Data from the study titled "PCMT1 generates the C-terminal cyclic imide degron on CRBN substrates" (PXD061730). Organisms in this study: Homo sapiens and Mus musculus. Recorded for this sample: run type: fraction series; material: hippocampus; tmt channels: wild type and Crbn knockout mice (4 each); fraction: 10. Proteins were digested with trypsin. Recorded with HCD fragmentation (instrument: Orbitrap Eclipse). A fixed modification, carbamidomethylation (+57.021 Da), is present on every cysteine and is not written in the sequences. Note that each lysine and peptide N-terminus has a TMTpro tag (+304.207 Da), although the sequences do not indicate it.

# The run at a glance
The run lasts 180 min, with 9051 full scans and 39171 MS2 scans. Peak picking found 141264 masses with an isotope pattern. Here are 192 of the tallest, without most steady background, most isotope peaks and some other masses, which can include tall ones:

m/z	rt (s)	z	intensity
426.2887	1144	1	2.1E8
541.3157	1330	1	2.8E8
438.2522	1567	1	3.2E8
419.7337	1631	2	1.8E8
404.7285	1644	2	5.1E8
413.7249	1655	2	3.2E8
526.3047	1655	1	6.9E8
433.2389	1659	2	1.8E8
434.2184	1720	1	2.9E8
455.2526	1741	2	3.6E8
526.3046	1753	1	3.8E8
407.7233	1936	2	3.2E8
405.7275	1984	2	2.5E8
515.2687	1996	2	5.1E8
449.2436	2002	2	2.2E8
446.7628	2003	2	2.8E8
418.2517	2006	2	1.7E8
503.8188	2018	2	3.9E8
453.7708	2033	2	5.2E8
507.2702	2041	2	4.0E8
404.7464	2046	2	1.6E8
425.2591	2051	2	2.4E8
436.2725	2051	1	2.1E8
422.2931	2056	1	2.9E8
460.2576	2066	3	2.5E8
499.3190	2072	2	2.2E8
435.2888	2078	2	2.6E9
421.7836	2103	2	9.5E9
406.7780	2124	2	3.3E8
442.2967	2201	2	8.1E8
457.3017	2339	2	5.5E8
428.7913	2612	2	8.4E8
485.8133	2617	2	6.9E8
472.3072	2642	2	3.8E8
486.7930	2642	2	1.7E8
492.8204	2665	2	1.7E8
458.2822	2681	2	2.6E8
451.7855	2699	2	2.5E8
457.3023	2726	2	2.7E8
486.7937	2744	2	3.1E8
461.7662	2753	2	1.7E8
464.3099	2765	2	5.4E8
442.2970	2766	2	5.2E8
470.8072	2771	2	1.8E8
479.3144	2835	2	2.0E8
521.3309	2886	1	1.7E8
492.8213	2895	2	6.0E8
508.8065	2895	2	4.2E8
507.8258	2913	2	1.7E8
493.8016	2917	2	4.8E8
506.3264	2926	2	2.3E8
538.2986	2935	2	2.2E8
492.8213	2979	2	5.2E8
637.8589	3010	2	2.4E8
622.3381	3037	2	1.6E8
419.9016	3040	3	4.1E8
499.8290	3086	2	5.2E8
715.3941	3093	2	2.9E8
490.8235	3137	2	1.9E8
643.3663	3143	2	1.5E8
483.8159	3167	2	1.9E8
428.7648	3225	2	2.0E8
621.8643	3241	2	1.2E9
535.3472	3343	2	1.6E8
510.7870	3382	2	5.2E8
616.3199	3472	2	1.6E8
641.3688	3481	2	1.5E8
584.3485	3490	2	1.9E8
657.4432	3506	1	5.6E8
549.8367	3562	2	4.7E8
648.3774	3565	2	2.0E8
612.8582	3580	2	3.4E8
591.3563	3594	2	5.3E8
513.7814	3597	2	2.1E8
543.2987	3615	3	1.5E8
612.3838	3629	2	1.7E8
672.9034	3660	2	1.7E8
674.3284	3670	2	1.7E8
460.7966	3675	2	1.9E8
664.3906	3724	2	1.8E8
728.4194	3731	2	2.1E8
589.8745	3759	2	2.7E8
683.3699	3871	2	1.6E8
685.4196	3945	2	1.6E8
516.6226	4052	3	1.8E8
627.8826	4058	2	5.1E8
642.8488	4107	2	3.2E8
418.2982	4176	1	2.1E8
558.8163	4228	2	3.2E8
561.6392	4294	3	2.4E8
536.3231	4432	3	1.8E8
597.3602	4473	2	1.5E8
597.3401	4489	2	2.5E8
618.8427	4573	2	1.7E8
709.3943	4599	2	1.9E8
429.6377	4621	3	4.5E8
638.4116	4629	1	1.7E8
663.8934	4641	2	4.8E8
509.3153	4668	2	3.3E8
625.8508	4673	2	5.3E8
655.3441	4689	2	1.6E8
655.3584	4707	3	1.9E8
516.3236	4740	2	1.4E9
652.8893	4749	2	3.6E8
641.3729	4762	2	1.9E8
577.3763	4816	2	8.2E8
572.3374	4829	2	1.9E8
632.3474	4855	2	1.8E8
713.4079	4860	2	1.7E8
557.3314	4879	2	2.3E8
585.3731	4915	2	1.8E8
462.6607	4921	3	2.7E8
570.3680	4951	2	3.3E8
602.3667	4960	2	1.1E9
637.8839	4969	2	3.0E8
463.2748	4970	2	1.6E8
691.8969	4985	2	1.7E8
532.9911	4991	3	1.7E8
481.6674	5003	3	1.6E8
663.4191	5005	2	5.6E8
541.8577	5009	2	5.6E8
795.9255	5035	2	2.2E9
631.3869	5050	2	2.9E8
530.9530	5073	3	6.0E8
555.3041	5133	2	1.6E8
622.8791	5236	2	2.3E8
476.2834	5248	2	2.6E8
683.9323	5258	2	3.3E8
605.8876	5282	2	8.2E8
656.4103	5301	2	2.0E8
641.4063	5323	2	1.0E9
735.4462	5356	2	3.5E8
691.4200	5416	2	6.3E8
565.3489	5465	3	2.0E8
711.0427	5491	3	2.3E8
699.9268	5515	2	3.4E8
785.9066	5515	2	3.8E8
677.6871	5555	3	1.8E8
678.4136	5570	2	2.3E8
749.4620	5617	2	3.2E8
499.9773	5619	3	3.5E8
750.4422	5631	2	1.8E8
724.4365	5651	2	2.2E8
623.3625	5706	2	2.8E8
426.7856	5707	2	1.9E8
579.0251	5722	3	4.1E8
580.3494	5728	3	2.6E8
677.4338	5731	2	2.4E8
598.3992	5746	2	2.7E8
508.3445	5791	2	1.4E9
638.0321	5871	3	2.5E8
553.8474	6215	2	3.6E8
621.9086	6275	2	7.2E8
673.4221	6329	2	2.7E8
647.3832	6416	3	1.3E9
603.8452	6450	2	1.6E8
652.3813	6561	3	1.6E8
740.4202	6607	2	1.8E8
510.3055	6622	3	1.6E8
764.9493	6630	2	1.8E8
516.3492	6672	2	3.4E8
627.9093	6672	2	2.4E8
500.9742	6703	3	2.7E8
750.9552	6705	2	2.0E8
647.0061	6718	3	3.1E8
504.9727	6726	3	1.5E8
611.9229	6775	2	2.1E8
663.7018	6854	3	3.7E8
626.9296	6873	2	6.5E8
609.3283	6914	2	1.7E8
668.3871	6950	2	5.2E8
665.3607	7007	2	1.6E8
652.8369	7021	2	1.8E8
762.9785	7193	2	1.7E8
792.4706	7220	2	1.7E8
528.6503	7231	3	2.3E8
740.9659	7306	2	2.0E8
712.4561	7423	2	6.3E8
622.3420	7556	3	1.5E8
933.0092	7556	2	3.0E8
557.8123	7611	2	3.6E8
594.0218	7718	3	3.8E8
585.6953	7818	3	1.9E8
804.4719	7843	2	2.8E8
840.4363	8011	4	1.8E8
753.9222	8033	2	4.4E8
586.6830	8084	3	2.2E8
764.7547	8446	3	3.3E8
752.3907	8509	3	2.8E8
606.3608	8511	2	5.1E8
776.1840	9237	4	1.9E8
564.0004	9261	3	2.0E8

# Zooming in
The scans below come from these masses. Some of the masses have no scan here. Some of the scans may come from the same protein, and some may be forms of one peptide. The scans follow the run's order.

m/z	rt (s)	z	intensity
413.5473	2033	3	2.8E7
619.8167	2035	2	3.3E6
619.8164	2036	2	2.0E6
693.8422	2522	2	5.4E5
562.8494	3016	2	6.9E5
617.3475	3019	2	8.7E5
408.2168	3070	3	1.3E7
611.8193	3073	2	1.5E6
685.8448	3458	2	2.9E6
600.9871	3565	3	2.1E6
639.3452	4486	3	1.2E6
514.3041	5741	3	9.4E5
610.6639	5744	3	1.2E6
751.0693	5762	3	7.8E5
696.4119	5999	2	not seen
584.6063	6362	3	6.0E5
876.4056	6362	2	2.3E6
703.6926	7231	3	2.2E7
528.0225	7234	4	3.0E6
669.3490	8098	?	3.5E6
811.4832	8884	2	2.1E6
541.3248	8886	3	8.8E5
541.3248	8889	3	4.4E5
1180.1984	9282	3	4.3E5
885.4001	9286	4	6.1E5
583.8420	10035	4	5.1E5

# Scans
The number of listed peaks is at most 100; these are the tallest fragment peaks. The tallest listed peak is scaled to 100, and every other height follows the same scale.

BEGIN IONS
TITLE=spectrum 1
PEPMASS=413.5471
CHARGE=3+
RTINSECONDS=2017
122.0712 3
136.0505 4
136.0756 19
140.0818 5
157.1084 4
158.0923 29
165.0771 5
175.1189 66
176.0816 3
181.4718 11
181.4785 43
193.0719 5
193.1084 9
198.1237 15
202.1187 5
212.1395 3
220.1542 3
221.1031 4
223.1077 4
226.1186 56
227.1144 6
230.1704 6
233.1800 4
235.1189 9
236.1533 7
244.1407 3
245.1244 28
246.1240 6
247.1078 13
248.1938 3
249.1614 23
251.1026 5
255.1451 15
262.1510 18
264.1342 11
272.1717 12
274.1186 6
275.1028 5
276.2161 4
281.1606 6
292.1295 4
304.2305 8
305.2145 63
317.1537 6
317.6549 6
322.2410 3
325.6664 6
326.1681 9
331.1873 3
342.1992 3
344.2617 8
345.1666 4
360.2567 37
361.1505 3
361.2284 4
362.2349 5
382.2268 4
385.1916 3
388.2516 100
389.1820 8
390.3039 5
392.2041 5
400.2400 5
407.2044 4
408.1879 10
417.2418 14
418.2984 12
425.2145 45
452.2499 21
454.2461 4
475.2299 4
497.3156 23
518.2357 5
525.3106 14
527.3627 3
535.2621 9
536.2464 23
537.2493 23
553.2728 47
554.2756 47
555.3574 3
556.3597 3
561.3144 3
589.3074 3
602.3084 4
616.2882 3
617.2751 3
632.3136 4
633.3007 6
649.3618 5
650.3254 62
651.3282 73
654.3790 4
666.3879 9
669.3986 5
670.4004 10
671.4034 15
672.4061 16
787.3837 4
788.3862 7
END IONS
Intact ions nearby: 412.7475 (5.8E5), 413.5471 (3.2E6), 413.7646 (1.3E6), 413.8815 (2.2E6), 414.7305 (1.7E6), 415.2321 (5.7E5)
Fragment assignments: y1+ +R (175.12) | y2+ +S (262.15) | y3+ +Y (425.21) | y4+ +Q (553.27) | y5+ +P (650.33) | y5++ (325.67) | y6+ +H (787.38) | b1+ +M[+15.9949] (452.25) | b2+ +H (589.31) | y1-H2O+ (157.11) | y1-NH3+ (158.09) | y2-H2O+ (244.14) | y2-NH3+ (245.12) | y3-H2O+ (407.20) | y3-NH3+ (408.19) | y4-H2O+ (535.26) | y4-NH3+ (536.25) | y5-H2O+ (632.31) | y5-NH3+ (633.30) | y5-NH3++ (317.15) | y6-H2O++ (385.19) | b2-CH4SO+ (525.31) | a2+ (561.31) | int PQY (389.18) | imm Y (136.08) | whole tag (305.21)
First choice: M[+15.9949]HPQYSR
Match confidence: 0.99
Protein: Hexokinase-1 (Hk1, P17710)

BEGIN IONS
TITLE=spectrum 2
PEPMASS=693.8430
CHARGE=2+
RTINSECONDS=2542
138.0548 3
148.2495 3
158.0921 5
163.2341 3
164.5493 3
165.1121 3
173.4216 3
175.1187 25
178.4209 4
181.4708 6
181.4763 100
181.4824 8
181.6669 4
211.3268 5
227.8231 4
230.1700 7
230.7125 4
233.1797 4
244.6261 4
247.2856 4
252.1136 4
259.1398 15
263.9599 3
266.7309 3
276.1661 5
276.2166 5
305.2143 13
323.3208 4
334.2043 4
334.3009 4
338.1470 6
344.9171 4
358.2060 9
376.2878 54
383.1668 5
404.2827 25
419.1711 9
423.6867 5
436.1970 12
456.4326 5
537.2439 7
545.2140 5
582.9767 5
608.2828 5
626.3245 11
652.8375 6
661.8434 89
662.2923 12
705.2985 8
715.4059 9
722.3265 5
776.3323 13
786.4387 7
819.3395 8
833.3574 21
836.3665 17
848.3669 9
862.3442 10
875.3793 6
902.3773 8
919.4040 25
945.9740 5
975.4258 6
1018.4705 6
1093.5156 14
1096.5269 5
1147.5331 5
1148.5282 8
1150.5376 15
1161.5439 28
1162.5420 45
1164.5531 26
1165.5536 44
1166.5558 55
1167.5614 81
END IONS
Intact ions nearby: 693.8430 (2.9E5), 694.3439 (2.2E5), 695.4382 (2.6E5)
Fragment assignments: y1+ +R (175.12) | y2+ +T (276.17) | y3+ +C (436.20) | y4+ +T (537.24) | y5+ +A (608.28) | y6+ +N (722.33) | y7+ +N (836.37) | b1+ +V (404.28) | y1-NH3+ (158.09) | y2-NH3+ (259.14) | y3-NH3+ (419.17) | y6-NH3+ (705.30) | y7-NH3+ (819.34) | y8-CH4SO+ (919.40) | b4-CH4SO+ (715.41) | b5-CH4SO+ (786.44) | b7-H2O+ (1093.52) | a1+ (376.29) | p-CH4SO++ (661.84) | whole tag (305.21)
First choice: VM[+15.9949]NNATCTR
Match confidence: 0.99
Protein: Fatty acid-binding protein 5 (Fabp5, Q05816)

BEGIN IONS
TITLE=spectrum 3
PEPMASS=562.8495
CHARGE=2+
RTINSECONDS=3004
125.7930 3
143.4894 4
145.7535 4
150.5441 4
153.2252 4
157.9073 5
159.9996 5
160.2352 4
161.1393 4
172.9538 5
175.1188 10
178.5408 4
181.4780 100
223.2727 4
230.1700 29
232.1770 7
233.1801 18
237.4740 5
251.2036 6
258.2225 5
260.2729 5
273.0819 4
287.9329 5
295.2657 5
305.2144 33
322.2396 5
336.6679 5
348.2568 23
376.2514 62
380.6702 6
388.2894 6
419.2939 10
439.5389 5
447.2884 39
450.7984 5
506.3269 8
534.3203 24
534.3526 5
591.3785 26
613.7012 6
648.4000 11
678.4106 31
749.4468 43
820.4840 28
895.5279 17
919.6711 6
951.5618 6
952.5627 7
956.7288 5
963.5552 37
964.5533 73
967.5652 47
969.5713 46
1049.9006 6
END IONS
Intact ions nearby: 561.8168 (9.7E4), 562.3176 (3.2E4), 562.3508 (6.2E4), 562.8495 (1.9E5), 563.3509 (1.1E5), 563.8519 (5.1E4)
Fragment assignments: no ion series assigned
First choice: none found

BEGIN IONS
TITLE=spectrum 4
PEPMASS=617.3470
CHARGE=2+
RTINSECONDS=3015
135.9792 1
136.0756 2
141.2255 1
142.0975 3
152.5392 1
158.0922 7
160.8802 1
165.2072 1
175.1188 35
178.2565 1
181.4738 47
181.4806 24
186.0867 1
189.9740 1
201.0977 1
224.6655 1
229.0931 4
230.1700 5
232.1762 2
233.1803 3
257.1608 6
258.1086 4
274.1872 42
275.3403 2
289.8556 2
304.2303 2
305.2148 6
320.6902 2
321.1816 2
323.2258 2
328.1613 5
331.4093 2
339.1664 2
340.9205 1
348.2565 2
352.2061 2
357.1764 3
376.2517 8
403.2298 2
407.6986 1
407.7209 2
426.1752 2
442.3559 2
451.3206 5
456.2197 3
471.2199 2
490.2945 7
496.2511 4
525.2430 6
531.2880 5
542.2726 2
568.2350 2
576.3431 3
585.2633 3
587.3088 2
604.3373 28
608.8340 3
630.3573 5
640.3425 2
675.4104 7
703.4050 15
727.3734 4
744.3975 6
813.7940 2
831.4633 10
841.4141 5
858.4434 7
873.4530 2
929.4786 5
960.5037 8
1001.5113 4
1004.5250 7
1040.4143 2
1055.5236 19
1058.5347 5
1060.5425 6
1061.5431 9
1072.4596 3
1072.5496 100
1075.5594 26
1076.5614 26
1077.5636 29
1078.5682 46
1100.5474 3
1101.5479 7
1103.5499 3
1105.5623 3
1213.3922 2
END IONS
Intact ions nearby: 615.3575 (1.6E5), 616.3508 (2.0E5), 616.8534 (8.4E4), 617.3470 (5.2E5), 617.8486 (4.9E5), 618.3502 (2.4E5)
Fragment assignments: y1+ +R (175.12) | y2+ +V (274.19) | y3+ +E (403.23) | y4+ +Q (531.29) | y5+ +V (630.36) | y6+ +N (744.40) | y7+ +N (858.44) | b1+ +A (376.25) | b2+ +N (490.29) | b3+ +N (604.34) | b4+ +V (703.41) | b5+ +Q (831.46) | b6+ +E (960.50) | y1-NH3+ (158.09) | y2-NH3+ (257.16) | y6-NH3+ (727.37) | y7-NH3+ (841.41) | b3-NH3+ (587.31) | a1+ (348.26) | a3+ (576.34) | a4+ (675.41) | p-NH3++ (608.83) | int NNV (328.16) | int VQE-H2O (339.17) | int VQE (357.18) | int NNVQ (456.22) | int NVQE (471.22) | whole tag (305.21)
First choice: ANNVQEVR
Match confidence: 0.99
Protein: Mitochondrial disaggregase (Clpb, Q60649)

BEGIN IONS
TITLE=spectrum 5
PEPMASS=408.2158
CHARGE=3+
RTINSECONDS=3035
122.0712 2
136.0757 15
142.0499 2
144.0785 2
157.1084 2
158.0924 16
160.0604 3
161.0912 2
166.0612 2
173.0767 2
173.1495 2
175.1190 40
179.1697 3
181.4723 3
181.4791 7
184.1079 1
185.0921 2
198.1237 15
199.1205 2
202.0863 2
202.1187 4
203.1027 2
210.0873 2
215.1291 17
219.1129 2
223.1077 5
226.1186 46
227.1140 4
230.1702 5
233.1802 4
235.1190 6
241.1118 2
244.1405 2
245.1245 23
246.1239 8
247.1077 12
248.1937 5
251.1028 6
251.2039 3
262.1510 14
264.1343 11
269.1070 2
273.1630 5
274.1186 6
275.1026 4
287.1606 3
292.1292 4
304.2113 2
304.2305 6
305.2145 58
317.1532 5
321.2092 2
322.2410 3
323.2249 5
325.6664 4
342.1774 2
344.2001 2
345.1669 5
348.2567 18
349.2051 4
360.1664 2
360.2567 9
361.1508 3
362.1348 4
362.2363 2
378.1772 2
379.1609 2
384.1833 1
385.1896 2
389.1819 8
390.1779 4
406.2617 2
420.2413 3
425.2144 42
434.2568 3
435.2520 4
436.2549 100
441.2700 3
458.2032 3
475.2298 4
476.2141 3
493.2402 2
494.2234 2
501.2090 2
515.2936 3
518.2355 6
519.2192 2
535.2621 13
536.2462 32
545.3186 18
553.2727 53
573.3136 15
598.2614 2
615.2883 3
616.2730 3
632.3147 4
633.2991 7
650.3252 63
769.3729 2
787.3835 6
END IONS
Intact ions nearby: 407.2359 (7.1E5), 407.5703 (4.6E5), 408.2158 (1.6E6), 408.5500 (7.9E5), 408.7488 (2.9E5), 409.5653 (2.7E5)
Compared with scan 1, the neutral mass is about 15.99 Da lighter. Recurring here: scan 1's y1+, y2+, y3+, y4+, y5+, y5++ and y6+. Moved by the same mass: scan 1's b1+ to 436.25, b2+ to 573.31.
Fragment assignments: y1+ +R (175.12) | y2+ +S (262.15) | y3+ +Y (425.21) | y4+ +Q (553.27) | y5+ +P (650.33) | y5++ (325.67) | y6+ +H (787.38) | b1+ +M (436.25) | b2+ +H (573.31) | b2++ (287.16) | y1-H2O+ (157.11) | y1-NH3+ (158.09) | y2-H2O+ (244.14) | y2-NH3+ (245.12) | y4-H2O+ (535.26) | y4-NH3+ (536.25) | y5-H2O+ (632.31) | y5-NH3+ (633.30) | y5-NH3++ (317.15) | y6-H2O+ (769.37) | y6-H2O++ (385.19) | a2+ (545.32) | int PQ-CO (198.12) | int YS-CO (223.11) | int PQ (226.12) | int HP (235.12) | int YS (251.10) | int QY-CO (264.13) | int QY (292.13) | int QYS-H2O (361.15) | int QYS (379.16) | int PQY (389.18) | int PQYS (476.21) | imm Y (136.08) | whole tag (305.21)
First choice: MHPQYSR
Match confidence: 0.99
Protein: Hexokinase-1 (Hk1, P17710)

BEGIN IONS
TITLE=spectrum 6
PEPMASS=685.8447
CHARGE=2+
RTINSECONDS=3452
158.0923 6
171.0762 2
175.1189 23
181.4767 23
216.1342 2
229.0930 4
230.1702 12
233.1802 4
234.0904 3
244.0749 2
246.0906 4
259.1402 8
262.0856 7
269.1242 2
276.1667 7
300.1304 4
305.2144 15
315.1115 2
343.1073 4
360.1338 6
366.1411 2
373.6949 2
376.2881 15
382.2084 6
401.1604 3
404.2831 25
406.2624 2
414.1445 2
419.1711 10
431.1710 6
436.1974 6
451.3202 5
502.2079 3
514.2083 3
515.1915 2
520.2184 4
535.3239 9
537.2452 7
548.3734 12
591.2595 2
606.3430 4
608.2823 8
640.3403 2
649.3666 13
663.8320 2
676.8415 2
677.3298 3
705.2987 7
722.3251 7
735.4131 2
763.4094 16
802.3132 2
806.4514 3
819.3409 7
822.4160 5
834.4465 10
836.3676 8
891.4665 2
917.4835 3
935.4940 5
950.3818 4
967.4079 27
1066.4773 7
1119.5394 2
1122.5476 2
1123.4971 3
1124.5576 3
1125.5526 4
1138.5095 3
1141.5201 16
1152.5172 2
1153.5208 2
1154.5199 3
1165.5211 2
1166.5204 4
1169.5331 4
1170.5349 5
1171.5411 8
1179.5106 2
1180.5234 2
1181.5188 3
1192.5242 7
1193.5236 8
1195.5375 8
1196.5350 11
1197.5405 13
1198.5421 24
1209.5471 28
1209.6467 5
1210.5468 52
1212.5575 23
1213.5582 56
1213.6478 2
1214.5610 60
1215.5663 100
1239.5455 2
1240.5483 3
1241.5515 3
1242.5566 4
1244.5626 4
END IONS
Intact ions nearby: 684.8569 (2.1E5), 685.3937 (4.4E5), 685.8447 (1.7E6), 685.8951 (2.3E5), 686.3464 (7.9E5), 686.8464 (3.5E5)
Relative to scan 2, this peptide measures about 16.00 Da lighter. Recurring here: that scan's b1+, y1+, y2+, y3+, y4+, y5+, y6+ and y7+.
Fragment assignments: y1+ +R (175.12) | y2+ +T (276.17) | y3+ +C (436.20) | y4+ +T (537.25) | y4++ (269.12) | y5+ +A (608.28) | y6+ +N (722.33) | y7+ +N (836.37) | y8+ +M (967.41) | b1+ +V (404.28) | b2+ +M (535.32) | b3+ +N (649.37) | b4+ +N (763.41) | b5+ +A (834.45) | b6+ +T (935.49) | y1-NH3+ (158.09) | y2-NH3+ (259.14) | y3-NH3+ (419.17) | y4-NH3+ (520.22) | y5-NH3+ (591.26) | y6-NH3+ (705.30) | y7-NH3+ (819.34) | y8-NH3+ (950.38) | b6-H2O+ (917.48) | a1+ (376.29) | a4+ (735.41) | a5+ (806.45) | p-H2O++ (676.84) | p-NH3++ (677.33) | int NNA (300.13) | int MNN (360.13) | int MNNA (431.17) | whole tag (305.21)
First choice: VMNNATCTR
Match confidence: 0.99
Protein: Fatty acid-binding protein 5 (Fabp5, Q05816)

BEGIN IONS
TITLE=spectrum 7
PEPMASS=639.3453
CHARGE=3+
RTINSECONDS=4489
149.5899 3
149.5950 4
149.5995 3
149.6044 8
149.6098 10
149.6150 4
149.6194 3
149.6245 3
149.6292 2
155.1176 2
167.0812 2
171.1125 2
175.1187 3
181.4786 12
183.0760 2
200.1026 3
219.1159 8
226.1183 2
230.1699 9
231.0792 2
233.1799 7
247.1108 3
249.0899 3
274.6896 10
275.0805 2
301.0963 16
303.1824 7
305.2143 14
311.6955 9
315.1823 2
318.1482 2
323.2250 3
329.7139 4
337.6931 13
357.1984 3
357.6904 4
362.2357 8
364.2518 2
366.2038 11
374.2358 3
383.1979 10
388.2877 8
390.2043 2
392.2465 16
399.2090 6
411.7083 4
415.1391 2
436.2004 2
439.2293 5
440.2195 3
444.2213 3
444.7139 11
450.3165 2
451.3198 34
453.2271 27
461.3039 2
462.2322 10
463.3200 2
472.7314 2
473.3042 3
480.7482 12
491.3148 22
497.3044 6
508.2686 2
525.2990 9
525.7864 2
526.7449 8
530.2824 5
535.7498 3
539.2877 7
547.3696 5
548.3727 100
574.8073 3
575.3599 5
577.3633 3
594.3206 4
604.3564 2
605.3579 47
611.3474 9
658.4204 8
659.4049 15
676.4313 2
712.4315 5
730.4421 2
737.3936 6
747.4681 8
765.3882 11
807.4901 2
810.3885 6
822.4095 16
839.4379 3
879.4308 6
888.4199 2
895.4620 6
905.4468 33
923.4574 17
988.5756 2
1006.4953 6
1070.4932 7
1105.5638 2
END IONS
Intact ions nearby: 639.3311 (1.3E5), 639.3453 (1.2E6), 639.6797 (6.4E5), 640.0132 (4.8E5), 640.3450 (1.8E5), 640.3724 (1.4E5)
Fragment assignments: y1+ +K (451.32) | y2+ +P (548.37) | y2++ (274.69) | y3+ +Q (676.43) | y4+ +A (747.47) | y4++ (374.24) | b1+ +S (392.25) | b2+ +V (491.31) | b3+ +N (605.36) | b4+ +C (765.39) | b5+ +G (822.41) | b6+ +T (923.46) | b7+ +M[+15.9949] (1070.49) | y3-H2O+ (658.42) | y3-NH3+ (659.40) | y4-NH3+ (730.44) | b2-H2O+ (473.30) | b6-H2O+ (905.45) | b7-CH4SO+ (1006.50) | b8-CH4SO+ (1105.56) | a1+ (364.25) | a2+ (463.32) | a3+ (577.36) | a4+ (737.39) | a6+ (895.46) | int VA (171.11) | int AQ (200.10) | int M[+15.9949]V-CO (219.12) | int QP (226.12) | int TM[+15.9949]-H2O (231.08) | int M[+15.9949]V (247.11) | int TM[+15.9949] (249.09) | int NC (275.08) | int M[+15.9949]VA (318.15) | whole tag (305.21)
First choice: SVNCGTM[+15.9949]VAQPK
Match confidence: 0.99
Protein: Septin (Septin7, E9Q1G8)

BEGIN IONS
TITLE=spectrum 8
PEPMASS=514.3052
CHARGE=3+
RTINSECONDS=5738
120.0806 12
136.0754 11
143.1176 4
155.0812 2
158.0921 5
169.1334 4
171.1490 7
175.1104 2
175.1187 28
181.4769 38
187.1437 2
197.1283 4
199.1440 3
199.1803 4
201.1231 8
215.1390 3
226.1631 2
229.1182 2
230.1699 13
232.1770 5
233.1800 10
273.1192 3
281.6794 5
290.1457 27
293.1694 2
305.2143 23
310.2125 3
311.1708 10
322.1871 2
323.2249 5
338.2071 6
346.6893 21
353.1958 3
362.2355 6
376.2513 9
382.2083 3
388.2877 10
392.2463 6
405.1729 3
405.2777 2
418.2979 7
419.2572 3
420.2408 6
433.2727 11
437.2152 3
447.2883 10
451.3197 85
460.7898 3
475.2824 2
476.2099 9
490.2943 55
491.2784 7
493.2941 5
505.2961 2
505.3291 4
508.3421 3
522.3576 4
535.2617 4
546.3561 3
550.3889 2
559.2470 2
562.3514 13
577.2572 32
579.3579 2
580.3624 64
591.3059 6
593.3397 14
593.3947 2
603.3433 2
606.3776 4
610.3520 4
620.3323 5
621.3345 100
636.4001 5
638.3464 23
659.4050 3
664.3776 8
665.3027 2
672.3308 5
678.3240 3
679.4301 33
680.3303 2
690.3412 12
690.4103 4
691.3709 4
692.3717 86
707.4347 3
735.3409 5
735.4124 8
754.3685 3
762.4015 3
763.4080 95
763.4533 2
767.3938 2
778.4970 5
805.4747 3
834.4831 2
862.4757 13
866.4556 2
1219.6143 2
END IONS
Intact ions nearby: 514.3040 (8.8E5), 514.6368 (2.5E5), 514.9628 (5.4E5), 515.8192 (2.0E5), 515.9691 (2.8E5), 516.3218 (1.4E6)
Fragment assignments: y1+ +K (451.32) | y1++ (226.16) | y2+ +E (580.36) | y3+ +V (679.43) | y4+ +V (778.50) | y6++ +AA (460.79) | b1+ +G (362.24) | b2+ +A (433.27) | b3+ +G (490.29) | b4+ +M (621.33) | b5+ +A (692.37) | b6+ +A (763.41) | b7+ +V (862.48) | y2-H2O+ (562.35) | y2-H2O++ (281.68) | a2+ (405.28) | a4+ (593.34) | a5+ (664.38) | a6+ (735.41) | a7+ (834.48) | int VV-CO (171.15) | int VV (199.14) | int VE-CO (201.12) | int VE (229.12) | whole tag (305.21)
First choice: GAGMAAVVEK
Match confidence: 0.99
Protein: Hexokinase-1 (Hk1, P17710)

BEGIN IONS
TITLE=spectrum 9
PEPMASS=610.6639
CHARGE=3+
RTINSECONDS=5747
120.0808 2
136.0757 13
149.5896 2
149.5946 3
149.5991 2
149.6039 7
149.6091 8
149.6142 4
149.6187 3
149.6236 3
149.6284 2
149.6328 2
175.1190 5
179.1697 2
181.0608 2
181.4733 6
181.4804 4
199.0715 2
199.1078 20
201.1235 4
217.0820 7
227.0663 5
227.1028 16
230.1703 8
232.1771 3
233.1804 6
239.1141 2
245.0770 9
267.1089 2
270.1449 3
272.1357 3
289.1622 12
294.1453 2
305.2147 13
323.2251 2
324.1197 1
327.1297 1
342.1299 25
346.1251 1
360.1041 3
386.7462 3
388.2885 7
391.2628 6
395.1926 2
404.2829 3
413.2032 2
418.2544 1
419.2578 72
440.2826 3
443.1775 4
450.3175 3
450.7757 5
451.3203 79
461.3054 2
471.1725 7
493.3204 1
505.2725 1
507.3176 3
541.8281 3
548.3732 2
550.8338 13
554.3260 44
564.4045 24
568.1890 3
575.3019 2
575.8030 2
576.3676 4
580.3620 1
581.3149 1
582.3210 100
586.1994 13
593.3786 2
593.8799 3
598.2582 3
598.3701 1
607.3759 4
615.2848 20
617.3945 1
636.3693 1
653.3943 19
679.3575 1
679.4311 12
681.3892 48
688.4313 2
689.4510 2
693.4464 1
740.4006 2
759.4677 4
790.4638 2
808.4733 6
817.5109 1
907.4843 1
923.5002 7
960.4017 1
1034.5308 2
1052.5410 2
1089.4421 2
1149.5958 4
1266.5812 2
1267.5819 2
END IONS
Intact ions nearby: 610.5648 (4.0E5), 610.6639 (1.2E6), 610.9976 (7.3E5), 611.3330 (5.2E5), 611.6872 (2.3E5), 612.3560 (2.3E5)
Fragment assignments: y1+ +K (451.32) | y2+ +L (564.40) | y3+ +D (679.43) | y4+ +E (808.47) | y5+ +D (923.50) | y6+ +E (1052.54) | y7+ +P (1149.60) | y7++ (575.30) | b1+ +N (419.26) | b2+ +Y (582.32) | b3+ +V (681.39) | b5+ +PE (907.48) | b8+ +DED (1266.58) | y4-H2O+ (790.46) | y6-H2O+ (1034.53) | a1+ (391.26) | a2+ (554.33) | a3+ (653.39) | int PE-CO (199.11) | int ED-CO (217.08) | int ED-H2O (227.07) | int PE (227.10) | int ED (245.08) | int PED-H2O (324.12) | int PED (342.13) | int DED (360.10) | int PEDE (471.17) | int PEDED (586.20) | imm Y (136.08) | whole tag (305.21) | y7++ M+1 (575.80) | b8+ M+1 (1267.58)
First choice: NYVPEDEDLK
Match confidence: 0.99
Protein: Coiled-coil domain-containing protein 12 (Ccdc12, Q8R344)

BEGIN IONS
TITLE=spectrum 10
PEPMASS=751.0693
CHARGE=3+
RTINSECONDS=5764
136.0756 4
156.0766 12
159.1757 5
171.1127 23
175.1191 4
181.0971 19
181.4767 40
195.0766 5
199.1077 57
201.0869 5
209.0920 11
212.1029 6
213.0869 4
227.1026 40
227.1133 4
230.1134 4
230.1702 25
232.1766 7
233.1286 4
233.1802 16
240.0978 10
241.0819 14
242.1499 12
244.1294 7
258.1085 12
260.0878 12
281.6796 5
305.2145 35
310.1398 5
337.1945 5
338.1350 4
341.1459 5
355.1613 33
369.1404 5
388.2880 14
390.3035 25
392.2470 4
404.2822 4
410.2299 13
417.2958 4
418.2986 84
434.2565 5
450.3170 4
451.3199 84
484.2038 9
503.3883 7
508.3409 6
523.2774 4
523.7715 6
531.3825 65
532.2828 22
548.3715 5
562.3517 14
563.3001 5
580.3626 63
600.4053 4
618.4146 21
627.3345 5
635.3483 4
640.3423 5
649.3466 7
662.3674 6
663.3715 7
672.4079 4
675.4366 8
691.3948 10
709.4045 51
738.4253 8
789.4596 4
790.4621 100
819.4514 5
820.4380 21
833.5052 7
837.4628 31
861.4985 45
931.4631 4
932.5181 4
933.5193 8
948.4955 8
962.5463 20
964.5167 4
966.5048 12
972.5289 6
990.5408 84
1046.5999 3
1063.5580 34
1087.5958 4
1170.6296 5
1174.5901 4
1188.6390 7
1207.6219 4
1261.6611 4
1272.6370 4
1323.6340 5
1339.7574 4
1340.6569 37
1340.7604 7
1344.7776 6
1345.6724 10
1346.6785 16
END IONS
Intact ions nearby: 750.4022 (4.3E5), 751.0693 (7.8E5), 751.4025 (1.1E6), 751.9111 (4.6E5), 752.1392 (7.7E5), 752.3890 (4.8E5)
Fragment assignments: y1+ +K (451.32) | y2+ +E (580.36) | y3+ +E (709.40) | y4+ +Q (837.46) | y5+ +E (966.50) | y6+ +P (1063.56) | y6++ (532.28) | y8+ +PT (1261.66) | b1+ +L (418.30) | b2+ +I (531.38) | b3+ +S (618.41) | b4+ +G (675.44) | b5+ +D (790.46) | b6+ +A (861.50) | b7+ +E (990.54) | b8+ +P (1087.60) | b9+ +T (1188.64) | y2-H2O+ (562.35) | y2-H2O++ (281.68) | y3-H2O+ (691.39) | y4-H2O+ (819.45) | y4-NH3+ (820.44) | y4-H2O++ (410.23) | y5-H2O+ (948.50) | y6-H2O++ (523.28) | y6-NH3++ (523.77) | b3-H2O+ (600.41) | b7-H2O+ (972.53) | b9-H2O+ (1170.63) | a1+ (390.30) | a2+ (503.39) | a6+ (833.51) | a7+ (962.55) | int PT-CO (171.11) | int PT-H2O (181.10) | int PT (199.11) | int AE (201.09) | int EP-H2O (209.09) | int EP (227.10) | int EQ-CO (230.11) | int EQ-H2O (240.10) | int EQ (258.11) | int SGD (260.09) | int PEQ (355.16) | int PEQE (484.20) | whole tag (305.21)
First choice: LISGDAEPTPEQEEK
Match confidence: 0.99
Protein: E3 ubiquitin-protein ligase MYCBP2 (Mycbp2, Q7TPH6)

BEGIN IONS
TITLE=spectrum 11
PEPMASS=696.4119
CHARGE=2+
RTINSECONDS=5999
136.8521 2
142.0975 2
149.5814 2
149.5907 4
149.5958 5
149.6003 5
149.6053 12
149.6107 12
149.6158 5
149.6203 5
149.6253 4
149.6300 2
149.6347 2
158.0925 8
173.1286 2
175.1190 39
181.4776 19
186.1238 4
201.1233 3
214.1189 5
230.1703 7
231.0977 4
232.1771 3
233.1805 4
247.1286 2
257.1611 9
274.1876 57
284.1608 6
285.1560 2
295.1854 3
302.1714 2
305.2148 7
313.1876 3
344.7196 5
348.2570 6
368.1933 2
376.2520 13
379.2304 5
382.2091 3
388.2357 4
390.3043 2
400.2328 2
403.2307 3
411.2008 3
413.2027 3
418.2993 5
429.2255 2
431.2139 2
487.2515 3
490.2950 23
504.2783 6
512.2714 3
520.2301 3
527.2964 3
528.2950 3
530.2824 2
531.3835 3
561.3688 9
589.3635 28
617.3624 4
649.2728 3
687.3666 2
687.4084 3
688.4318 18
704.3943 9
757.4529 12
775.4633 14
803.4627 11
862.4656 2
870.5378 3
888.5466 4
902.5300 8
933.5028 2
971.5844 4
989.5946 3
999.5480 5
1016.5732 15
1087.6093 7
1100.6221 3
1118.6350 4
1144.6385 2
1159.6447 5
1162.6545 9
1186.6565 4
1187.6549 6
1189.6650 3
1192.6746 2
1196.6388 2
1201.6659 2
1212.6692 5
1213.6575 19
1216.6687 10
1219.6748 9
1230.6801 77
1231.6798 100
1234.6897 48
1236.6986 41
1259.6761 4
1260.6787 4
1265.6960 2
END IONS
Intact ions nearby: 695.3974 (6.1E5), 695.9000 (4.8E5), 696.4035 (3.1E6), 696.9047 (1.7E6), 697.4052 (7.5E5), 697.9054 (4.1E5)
Fragment assignments: y1+ +R (175.12) | y2+ +V (274.19) | y3+ +E (403.23) | y4+ +T (504.28) | y5+ +L (617.36) | y6+ +S (704.39) | y7+ +V (803.46) | y8+ +V (902.53) | y9+ +N (1016.57) | b1+ +A (376.25) | b2+ +N (490.30) | b3+ +V (589.36) | b4+ +V (688.43) | b5+ +S (775.46) | b6+ +L (888.55) | b7+ +T (989.59) | b8+ +E (1118.64) | y1-NH3+ (158.09) | y2-NH3+ (257.16) | y4-NH3+ (487.25) | y6-NH3+ (687.37) | y9-NH3+ (999.55) | b5-H2O+ (757.45) | b6-H2O+ (870.54) | b7-H2O+ (971.58) | b8-H2O+ (1100.62) | a1+ (348.26) | a3+ (561.37) | p-H2O++ (687.41) | int SLT-H2O (284.16) | int SLT (302.17) | int NVV (313.19) | int SLTE (431.21) | whole tag (305.21)
First choice: ANVVSLTEVR
Match confidence: 0.99
Protein: Deoxynucleotidyltransferase terminal-interacting protein 2 (Dnttip2, Q8R2M2)

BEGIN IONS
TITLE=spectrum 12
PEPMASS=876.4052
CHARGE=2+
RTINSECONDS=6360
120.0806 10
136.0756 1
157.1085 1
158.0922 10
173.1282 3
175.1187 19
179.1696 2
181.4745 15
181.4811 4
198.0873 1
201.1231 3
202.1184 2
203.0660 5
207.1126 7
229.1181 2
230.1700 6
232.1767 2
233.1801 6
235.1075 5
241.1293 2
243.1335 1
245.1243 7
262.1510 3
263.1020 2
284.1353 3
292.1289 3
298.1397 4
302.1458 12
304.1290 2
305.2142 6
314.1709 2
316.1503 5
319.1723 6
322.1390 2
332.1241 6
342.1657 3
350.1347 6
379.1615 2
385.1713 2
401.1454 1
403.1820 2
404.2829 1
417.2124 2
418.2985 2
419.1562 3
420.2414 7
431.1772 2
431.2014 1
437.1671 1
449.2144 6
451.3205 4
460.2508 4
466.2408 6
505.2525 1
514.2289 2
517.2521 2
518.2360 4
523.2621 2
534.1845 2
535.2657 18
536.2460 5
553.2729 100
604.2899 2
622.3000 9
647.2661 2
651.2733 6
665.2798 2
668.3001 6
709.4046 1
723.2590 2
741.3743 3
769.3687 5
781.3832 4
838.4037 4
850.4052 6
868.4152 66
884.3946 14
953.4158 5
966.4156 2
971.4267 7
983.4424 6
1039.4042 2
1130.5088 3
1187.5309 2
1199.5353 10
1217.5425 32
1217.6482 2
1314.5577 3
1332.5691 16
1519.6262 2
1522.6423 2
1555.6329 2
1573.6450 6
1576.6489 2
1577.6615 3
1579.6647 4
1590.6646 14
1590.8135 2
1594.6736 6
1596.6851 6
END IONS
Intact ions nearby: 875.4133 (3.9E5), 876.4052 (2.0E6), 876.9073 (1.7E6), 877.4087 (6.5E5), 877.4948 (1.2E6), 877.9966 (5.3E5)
Fragment assignments: y1+ +R (175.12) | y2+ +S (262.15) | y3+ +G (319.17) | y4+ +F (466.24) | y5+ +S (553.27) | y6+ +D (668.30) | y7+ +L (781.38) | y8+ +S (868.42) | y9+ +D (983.44) | y10+ +F (1130.51) | y11+ +S (1217.54) | y12+ +D (1332.57) | b1+ +D (420.24) | b2+ +D (535.27) | b3+ +S (622.30) | b4+ +F (769.37) | b5+ +D (884.39) | b6+ +S (971.43) | b8+ +LD (1199.54) | y1-H2O+ (157.11) | y1-NH3+ (158.09) | y2-NH3+ (245.12) | y3-NH3+ (302.15) | y4-NH3+ (449.21) | y5-NH3+ (536.25) | y6-NH3+ (651.27) | y8-H2O+ (850.41) | y9-NH3+ (966.42) | y12-H2O+ (1314.56) | b2-H2O+ (517.25) | b3-H2O+ (604.29) | b6-H2O+ (953.42) | a4+ (741.37) | int SL-CO (173.13) | int SL (201.12) | int DS (203.07) | int SF-CO (207.11) | int LD (229.12) | int SF (235.11) | int FD (263.10) | int SFG (292.13) | int DSL-H2O (298.14) | int DSL (316.15) | int DSF-H2O (332.12) | int DSF (350.13) | int SFGS (379.16) | int SLDS (403.18) | int DSLD (431.18) | int SFDS (437.17) | imm F (120.08) | whole tag (305.21)
First choice: DDSFDSLDSFGSR
Match confidence: 0.99
Protein: LIM and calponin homology domains-containing protein 1 (Limch1, Q3UH68)

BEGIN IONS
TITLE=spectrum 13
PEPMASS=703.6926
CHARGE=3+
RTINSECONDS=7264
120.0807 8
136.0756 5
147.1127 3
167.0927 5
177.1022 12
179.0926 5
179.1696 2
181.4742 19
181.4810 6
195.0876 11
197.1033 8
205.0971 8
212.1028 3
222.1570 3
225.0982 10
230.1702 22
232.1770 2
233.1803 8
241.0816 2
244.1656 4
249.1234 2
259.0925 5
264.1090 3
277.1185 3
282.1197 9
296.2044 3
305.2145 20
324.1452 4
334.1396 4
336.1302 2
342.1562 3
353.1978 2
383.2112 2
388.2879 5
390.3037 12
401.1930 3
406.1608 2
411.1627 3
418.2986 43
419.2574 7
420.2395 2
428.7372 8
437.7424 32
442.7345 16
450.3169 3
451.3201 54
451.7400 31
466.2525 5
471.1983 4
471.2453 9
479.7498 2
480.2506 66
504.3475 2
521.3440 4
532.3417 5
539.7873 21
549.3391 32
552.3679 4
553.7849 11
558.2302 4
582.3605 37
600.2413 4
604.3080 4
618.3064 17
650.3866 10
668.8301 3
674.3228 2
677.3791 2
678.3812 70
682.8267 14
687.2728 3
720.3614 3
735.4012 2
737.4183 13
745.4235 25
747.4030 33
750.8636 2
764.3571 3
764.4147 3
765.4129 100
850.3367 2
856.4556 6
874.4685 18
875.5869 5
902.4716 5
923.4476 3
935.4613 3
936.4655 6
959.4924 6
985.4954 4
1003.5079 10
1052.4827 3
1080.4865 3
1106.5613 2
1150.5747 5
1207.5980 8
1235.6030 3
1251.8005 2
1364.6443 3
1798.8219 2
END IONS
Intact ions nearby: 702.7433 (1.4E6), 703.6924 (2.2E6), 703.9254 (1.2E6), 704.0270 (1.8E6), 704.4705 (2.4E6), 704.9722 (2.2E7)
Fragment assignments: y1+ +K (451.32) | y2+ +M (582.36) | y3+ +Y (745.42) | y4+ +E (874.47) | y5+ +E (1003.51) | y6+ +F (1150.57) | y7+ +G (1207.60) | y7++ (604.31) | b1+ +L (418.30) | b2+ +M (549.34) | b3+ +E (678.38) | b4+ +S (765.41) | b5+ +H (902.47) | b5++ (451.74) | b6+ +G (959.49) | b6++ (480.25) | b7+ +F (1106.56) | b7++ (553.78) | b8+ +E (1235.60) | b8++ (618.31) | b9+ +E (1364.64) | b9++ (682.83) | b10++ +Y (764.36) | y4-H2O+ (856.46) | y5-H2O+ (985.50) | b4-H2O+ (747.40) | b5-H2O++ (442.73) | b6-H2O++ (471.25) | a1+ (390.30) | a2+ (521.34) | a3+ (650.39) | a4+ (737.42) | int HG-CO (167.09) | int GF-CO (177.10) | int HG (195.09) | int SH-CO (197.10) | int GF (205.10) | int SH (225.10) | int EE-H2O (241.08) | int FE-CO (249.12) | int EE (259.09) | int SHG-H2O (264.11) | int FE (277.12) | int SHG (282.12) | int GFE (334.14) | int HGF (342.16) | int FEE (406.16) | int ESHG (411.16) | int HGFE (471.20) | imm F (120.08) | imm Y (136.08) | whole tag (305.21)
First choice: LMESHGFEEYMK
Match confidence: 0.99
Protein: Fatty acid-binding protein 5 (Fabp5, Q05816)

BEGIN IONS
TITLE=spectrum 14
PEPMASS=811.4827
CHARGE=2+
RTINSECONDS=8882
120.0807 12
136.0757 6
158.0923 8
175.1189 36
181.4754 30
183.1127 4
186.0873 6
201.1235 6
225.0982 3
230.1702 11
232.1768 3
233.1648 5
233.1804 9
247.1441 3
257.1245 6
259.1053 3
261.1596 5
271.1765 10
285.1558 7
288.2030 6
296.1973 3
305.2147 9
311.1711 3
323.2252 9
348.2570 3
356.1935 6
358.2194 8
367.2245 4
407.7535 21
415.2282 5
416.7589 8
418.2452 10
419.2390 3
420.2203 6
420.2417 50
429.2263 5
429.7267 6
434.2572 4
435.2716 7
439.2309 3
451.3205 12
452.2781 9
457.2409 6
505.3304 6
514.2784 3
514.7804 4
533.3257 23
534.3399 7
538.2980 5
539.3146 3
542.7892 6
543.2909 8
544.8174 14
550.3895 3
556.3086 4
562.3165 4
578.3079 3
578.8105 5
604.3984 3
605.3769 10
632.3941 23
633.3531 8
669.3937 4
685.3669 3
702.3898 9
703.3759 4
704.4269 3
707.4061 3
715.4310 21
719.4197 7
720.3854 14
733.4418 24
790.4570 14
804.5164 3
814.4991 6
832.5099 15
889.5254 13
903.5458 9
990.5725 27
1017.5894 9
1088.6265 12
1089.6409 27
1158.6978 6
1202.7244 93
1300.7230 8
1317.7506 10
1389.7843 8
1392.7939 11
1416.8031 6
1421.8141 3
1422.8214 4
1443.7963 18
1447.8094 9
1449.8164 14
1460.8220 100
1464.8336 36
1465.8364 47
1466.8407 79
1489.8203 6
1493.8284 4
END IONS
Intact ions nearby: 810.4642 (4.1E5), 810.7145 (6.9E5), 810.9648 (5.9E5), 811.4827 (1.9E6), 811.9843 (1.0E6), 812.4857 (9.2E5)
Fragment assignments: y1+ +R (175.12) | y2+ +L (288.20) | y3+ +F (435.27) | y4+ +V (534.34) | y5+ +A (605.38) | y6+ +N (719.42) | y7+ +A (790.46) | y8+ +V (889.53) | y9+ +T (990.57) | y10+ +V (1089.64) | y11+ +I (1202.72) | b1+ +D (420.24) | b2+ +I (533.33) | b3+ +V (632.39) | b4+ +T (733.44) | b5+ +V (832.51) | b6+ +A (903.55) | b7+ +N (1017.59) | b8+ +A (1088.63) | y1-NH3+ (158.09) | y2-NH3+ (271.18) | y3-NH3+ (418.25) | y6-NH3+ (702.39) | b4-H2O+ (715.43) | b5-H2O+ (814.50) | a2+ (505.33) | a3+ (604.40) | a5+ (804.52) | int VT-H2O (183.11) | int AN (186.09) | int VT (201.12) | int FL-CO (233.16) | int VF (247.14) | int ANA (257.12) | int FL (261.16) | int VAN (285.16) | int VANA (356.19) | imm F (120.08) | whole tag (305.21)
First choice: DIVTVANAVFLR
Match confidence: 0.99
Protein: Glia-derived nexin (Serpine2, Q07235)

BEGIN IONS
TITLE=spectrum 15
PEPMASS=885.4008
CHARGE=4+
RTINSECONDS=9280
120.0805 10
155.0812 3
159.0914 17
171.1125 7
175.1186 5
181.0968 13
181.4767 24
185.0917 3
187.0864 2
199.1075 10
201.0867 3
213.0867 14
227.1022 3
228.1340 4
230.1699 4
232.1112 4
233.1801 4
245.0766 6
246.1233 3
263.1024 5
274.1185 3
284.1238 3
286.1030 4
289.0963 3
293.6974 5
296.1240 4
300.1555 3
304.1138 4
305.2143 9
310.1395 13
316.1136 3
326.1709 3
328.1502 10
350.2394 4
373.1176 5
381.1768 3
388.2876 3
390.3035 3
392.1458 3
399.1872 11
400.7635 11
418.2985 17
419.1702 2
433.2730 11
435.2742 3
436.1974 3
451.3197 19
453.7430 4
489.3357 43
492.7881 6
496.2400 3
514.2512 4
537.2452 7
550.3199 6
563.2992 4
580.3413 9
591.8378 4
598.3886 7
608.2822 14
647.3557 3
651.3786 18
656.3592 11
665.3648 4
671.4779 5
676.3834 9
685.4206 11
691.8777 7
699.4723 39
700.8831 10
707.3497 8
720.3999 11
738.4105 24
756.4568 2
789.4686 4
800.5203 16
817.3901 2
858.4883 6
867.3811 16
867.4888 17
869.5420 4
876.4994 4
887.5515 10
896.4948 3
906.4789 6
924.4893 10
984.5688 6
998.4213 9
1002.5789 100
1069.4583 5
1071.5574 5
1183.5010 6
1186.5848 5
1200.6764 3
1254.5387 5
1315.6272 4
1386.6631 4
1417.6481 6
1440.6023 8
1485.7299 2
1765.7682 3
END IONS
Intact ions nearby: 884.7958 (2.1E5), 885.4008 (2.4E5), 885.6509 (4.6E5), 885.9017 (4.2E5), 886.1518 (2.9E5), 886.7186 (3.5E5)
Fragment assignments: y1+ +R (175.12) | y3+ +CT (436.20) | y4+ +T (537.25) | y5+ +A (608.28) | y6+ +V (707.35) | y7+ +C (867.38) | y8+ +M (998.42) | y9+ +A (1069.46) | y10+ +N (1183.50) | y11+ +A (1254.54) | y13+ +GE (1440.60) | y16+ +PDI (1765.77) | b1+ +Q (433.27) | b2+ +F (580.34) | b3+ +A (651.38) | b4+ +S (738.41) | b5+ +W (924.49) | b6+ +F (1071.56) | b7+ +D (1186.58) | b8+ +E (1315.63) | b9+ +A (1386.66) | b10+ +V (1485.73) | y3-NH3+ (419.17) | b4-H2O+ (720.40) | b5-H2O+ (906.48) | a5+ (896.49) | int EAV (300.16) | int DEA (316.11) | int PDI (326.17) | int CPD (373.12) | int FDE (392.15) | imm F (120.08) | imm W (159.09) | whole tag (305.21)
First choice: QFASWFDEAVQCPDIGEANAMCVATCTR
Match confidence: 0.99
Protein: Pyridoxine-5'-phosphate oxidase (Pnpo, Q91XF0)

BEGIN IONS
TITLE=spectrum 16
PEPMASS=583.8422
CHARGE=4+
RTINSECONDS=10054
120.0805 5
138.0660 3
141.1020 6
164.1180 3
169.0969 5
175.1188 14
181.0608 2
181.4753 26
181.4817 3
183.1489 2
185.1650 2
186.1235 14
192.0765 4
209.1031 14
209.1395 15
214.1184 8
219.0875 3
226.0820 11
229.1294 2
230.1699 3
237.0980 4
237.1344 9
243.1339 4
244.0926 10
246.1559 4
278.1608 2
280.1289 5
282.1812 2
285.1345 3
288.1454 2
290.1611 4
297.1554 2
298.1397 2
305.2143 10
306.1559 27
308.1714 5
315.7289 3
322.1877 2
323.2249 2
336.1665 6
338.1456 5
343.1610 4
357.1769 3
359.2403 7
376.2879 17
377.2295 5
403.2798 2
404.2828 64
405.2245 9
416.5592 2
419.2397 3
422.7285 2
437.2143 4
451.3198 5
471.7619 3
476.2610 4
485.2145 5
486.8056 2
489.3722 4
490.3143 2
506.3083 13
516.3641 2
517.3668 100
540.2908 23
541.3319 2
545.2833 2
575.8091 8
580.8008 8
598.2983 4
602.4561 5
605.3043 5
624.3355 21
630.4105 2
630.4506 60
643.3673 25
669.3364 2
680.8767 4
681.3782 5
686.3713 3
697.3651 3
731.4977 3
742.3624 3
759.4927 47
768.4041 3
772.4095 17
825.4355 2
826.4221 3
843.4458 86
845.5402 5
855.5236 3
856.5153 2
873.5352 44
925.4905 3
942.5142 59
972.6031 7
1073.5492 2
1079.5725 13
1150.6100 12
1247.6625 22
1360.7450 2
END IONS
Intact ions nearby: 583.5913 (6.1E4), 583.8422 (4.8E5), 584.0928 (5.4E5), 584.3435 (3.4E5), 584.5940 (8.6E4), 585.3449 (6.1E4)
Fragment assignments: y1+ +R (175.12) | y2+ +A (246.16) | y3+ +L (359.24) | y4+ +F (506.31) | y5+ +H (643.37) | y5++ (322.19) | y6+ +E (772.41) | y7+ +A (843.45) | y8+ +V (942.51) | y8++ (471.76) | y9+ +H (1079.57) | y9++ (540.29) | y10+ +A (1150.61) | y10++ (575.81) | y11+ +P (1247.66) | y11++ (624.34) | y11+++ (416.56) | y12+ +L (1360.75) | y12++ (680.88) | b1+ +V (404.28) | b2+ +L (517.37) | b3+ +L (630.45) | b4+ +E (759.49) | b5+ +N (873.54) | b6+ +V (972.60) | y2-NH3+ (229.13) | y7-H2O+ (825.44) | y7-NH3+ (826.42) | y8-NH3+ (925.49) | b5-H2O+ (855.52) | b5-NH3+ (856.52) | a1+ (376.29) | a2+ (489.37) | a3+ (602.46) | a4+ (731.50) | a5+ (845.54) | int PA-CO (141.10) | int PA (169.10) | int NV-CO (186.12) | int AH (209.10) | int HV-CO (209.14) | int NV (214.12) | int EN-H2O (226.08) | int HV (237.13) | int LE (243.13) | int EN (244.09) | int LPA (282.18) | int HF (285.13) | int PAH (306.16) | int AHV (308.17) | int AEH (338.15) | int ENV (343.16) | int LEN (357.18) | int PAHV (405.22) | int LPAH (419.24) | int HVAE (437.21) | int PAHVA (476.26) | int AEHF (485.21) | int PAHVAE (605.30) | imm F (120.08) | whole tag (305.21) | y12++ M+1 (681.38)
First choice: VLLENVLPAHVAEHFLAR
Match confidence: 0.99
Protein: Adenylate cyclase type 2 (Adcy2, Q80TL1)

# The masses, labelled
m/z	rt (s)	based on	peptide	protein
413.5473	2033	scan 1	M[+15.9949]HPQYSR	Hk1
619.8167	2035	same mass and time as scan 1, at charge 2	M[+15.9949]HPQYSR	Hk1
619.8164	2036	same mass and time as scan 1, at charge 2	M[+15.9949]HPQYSR	Hk1
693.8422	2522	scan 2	VM[+15.9949]NNATCTR	Fabp5
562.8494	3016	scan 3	no label	-
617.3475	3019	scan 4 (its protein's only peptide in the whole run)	ANNVQEVR	Clpb (rests on one peptide)
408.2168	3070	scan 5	MHPQYSR	Hk1
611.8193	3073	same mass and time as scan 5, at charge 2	MHPQYSR	Hk1
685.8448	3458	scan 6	VMNNATCTR	Fabp5
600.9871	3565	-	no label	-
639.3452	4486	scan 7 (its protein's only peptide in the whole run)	SVNCGTM[+15.9949]VAQPK	Septin7 (rests on one peptide)
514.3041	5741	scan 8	GAGMAAVVEK	Hk1
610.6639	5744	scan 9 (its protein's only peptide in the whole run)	NYVPEDEDLK	Ccdc12 (rests on one peptide)
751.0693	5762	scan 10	LISGDAEPTPEQEEK	Mycbp2
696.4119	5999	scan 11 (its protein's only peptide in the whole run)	ANVVSLTEVR	Dnttip2 (rests on one peptide)
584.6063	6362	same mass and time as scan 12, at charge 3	DDSFDSLDSFGSR	Limch1
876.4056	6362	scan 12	DDSFDSLDSFGSR	Limch1
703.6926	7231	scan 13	LMESHGFEEYMK	Fabp5
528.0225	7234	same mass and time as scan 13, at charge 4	LMESHGFEEYMK	Fabp5
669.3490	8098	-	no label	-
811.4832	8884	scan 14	DIVTVANAVFLR	Serpine2
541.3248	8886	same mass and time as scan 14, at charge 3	DIVTVANAVFLR	Serpine2
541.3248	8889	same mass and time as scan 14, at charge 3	DIVTVANAVFLR	Serpine2
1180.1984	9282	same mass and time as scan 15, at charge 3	QFASWFDEAVQCPDIGEANAMCVATCTR	Pnpo
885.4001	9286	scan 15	QFASWFDEAVQCPDIGEANAMCVATCTR	Pnpo
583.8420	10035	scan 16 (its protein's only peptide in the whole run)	VLLENVLPAHVAEHFLAR	Adcy2 (rests on one peptide)

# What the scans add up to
- Scans 1, 5 and 8: 2 peptides of Hexokinase-1 (Hk1, P17710). These scans cover residues 475-481 and 891-900 of its 974 residues.
- Scans 2, 6 and 13: 2 peptides of Fatty acid-binding protein 5 (Fabp5, Q05816). These scans cover residues 13-24 and 121-129 of its 135 residues.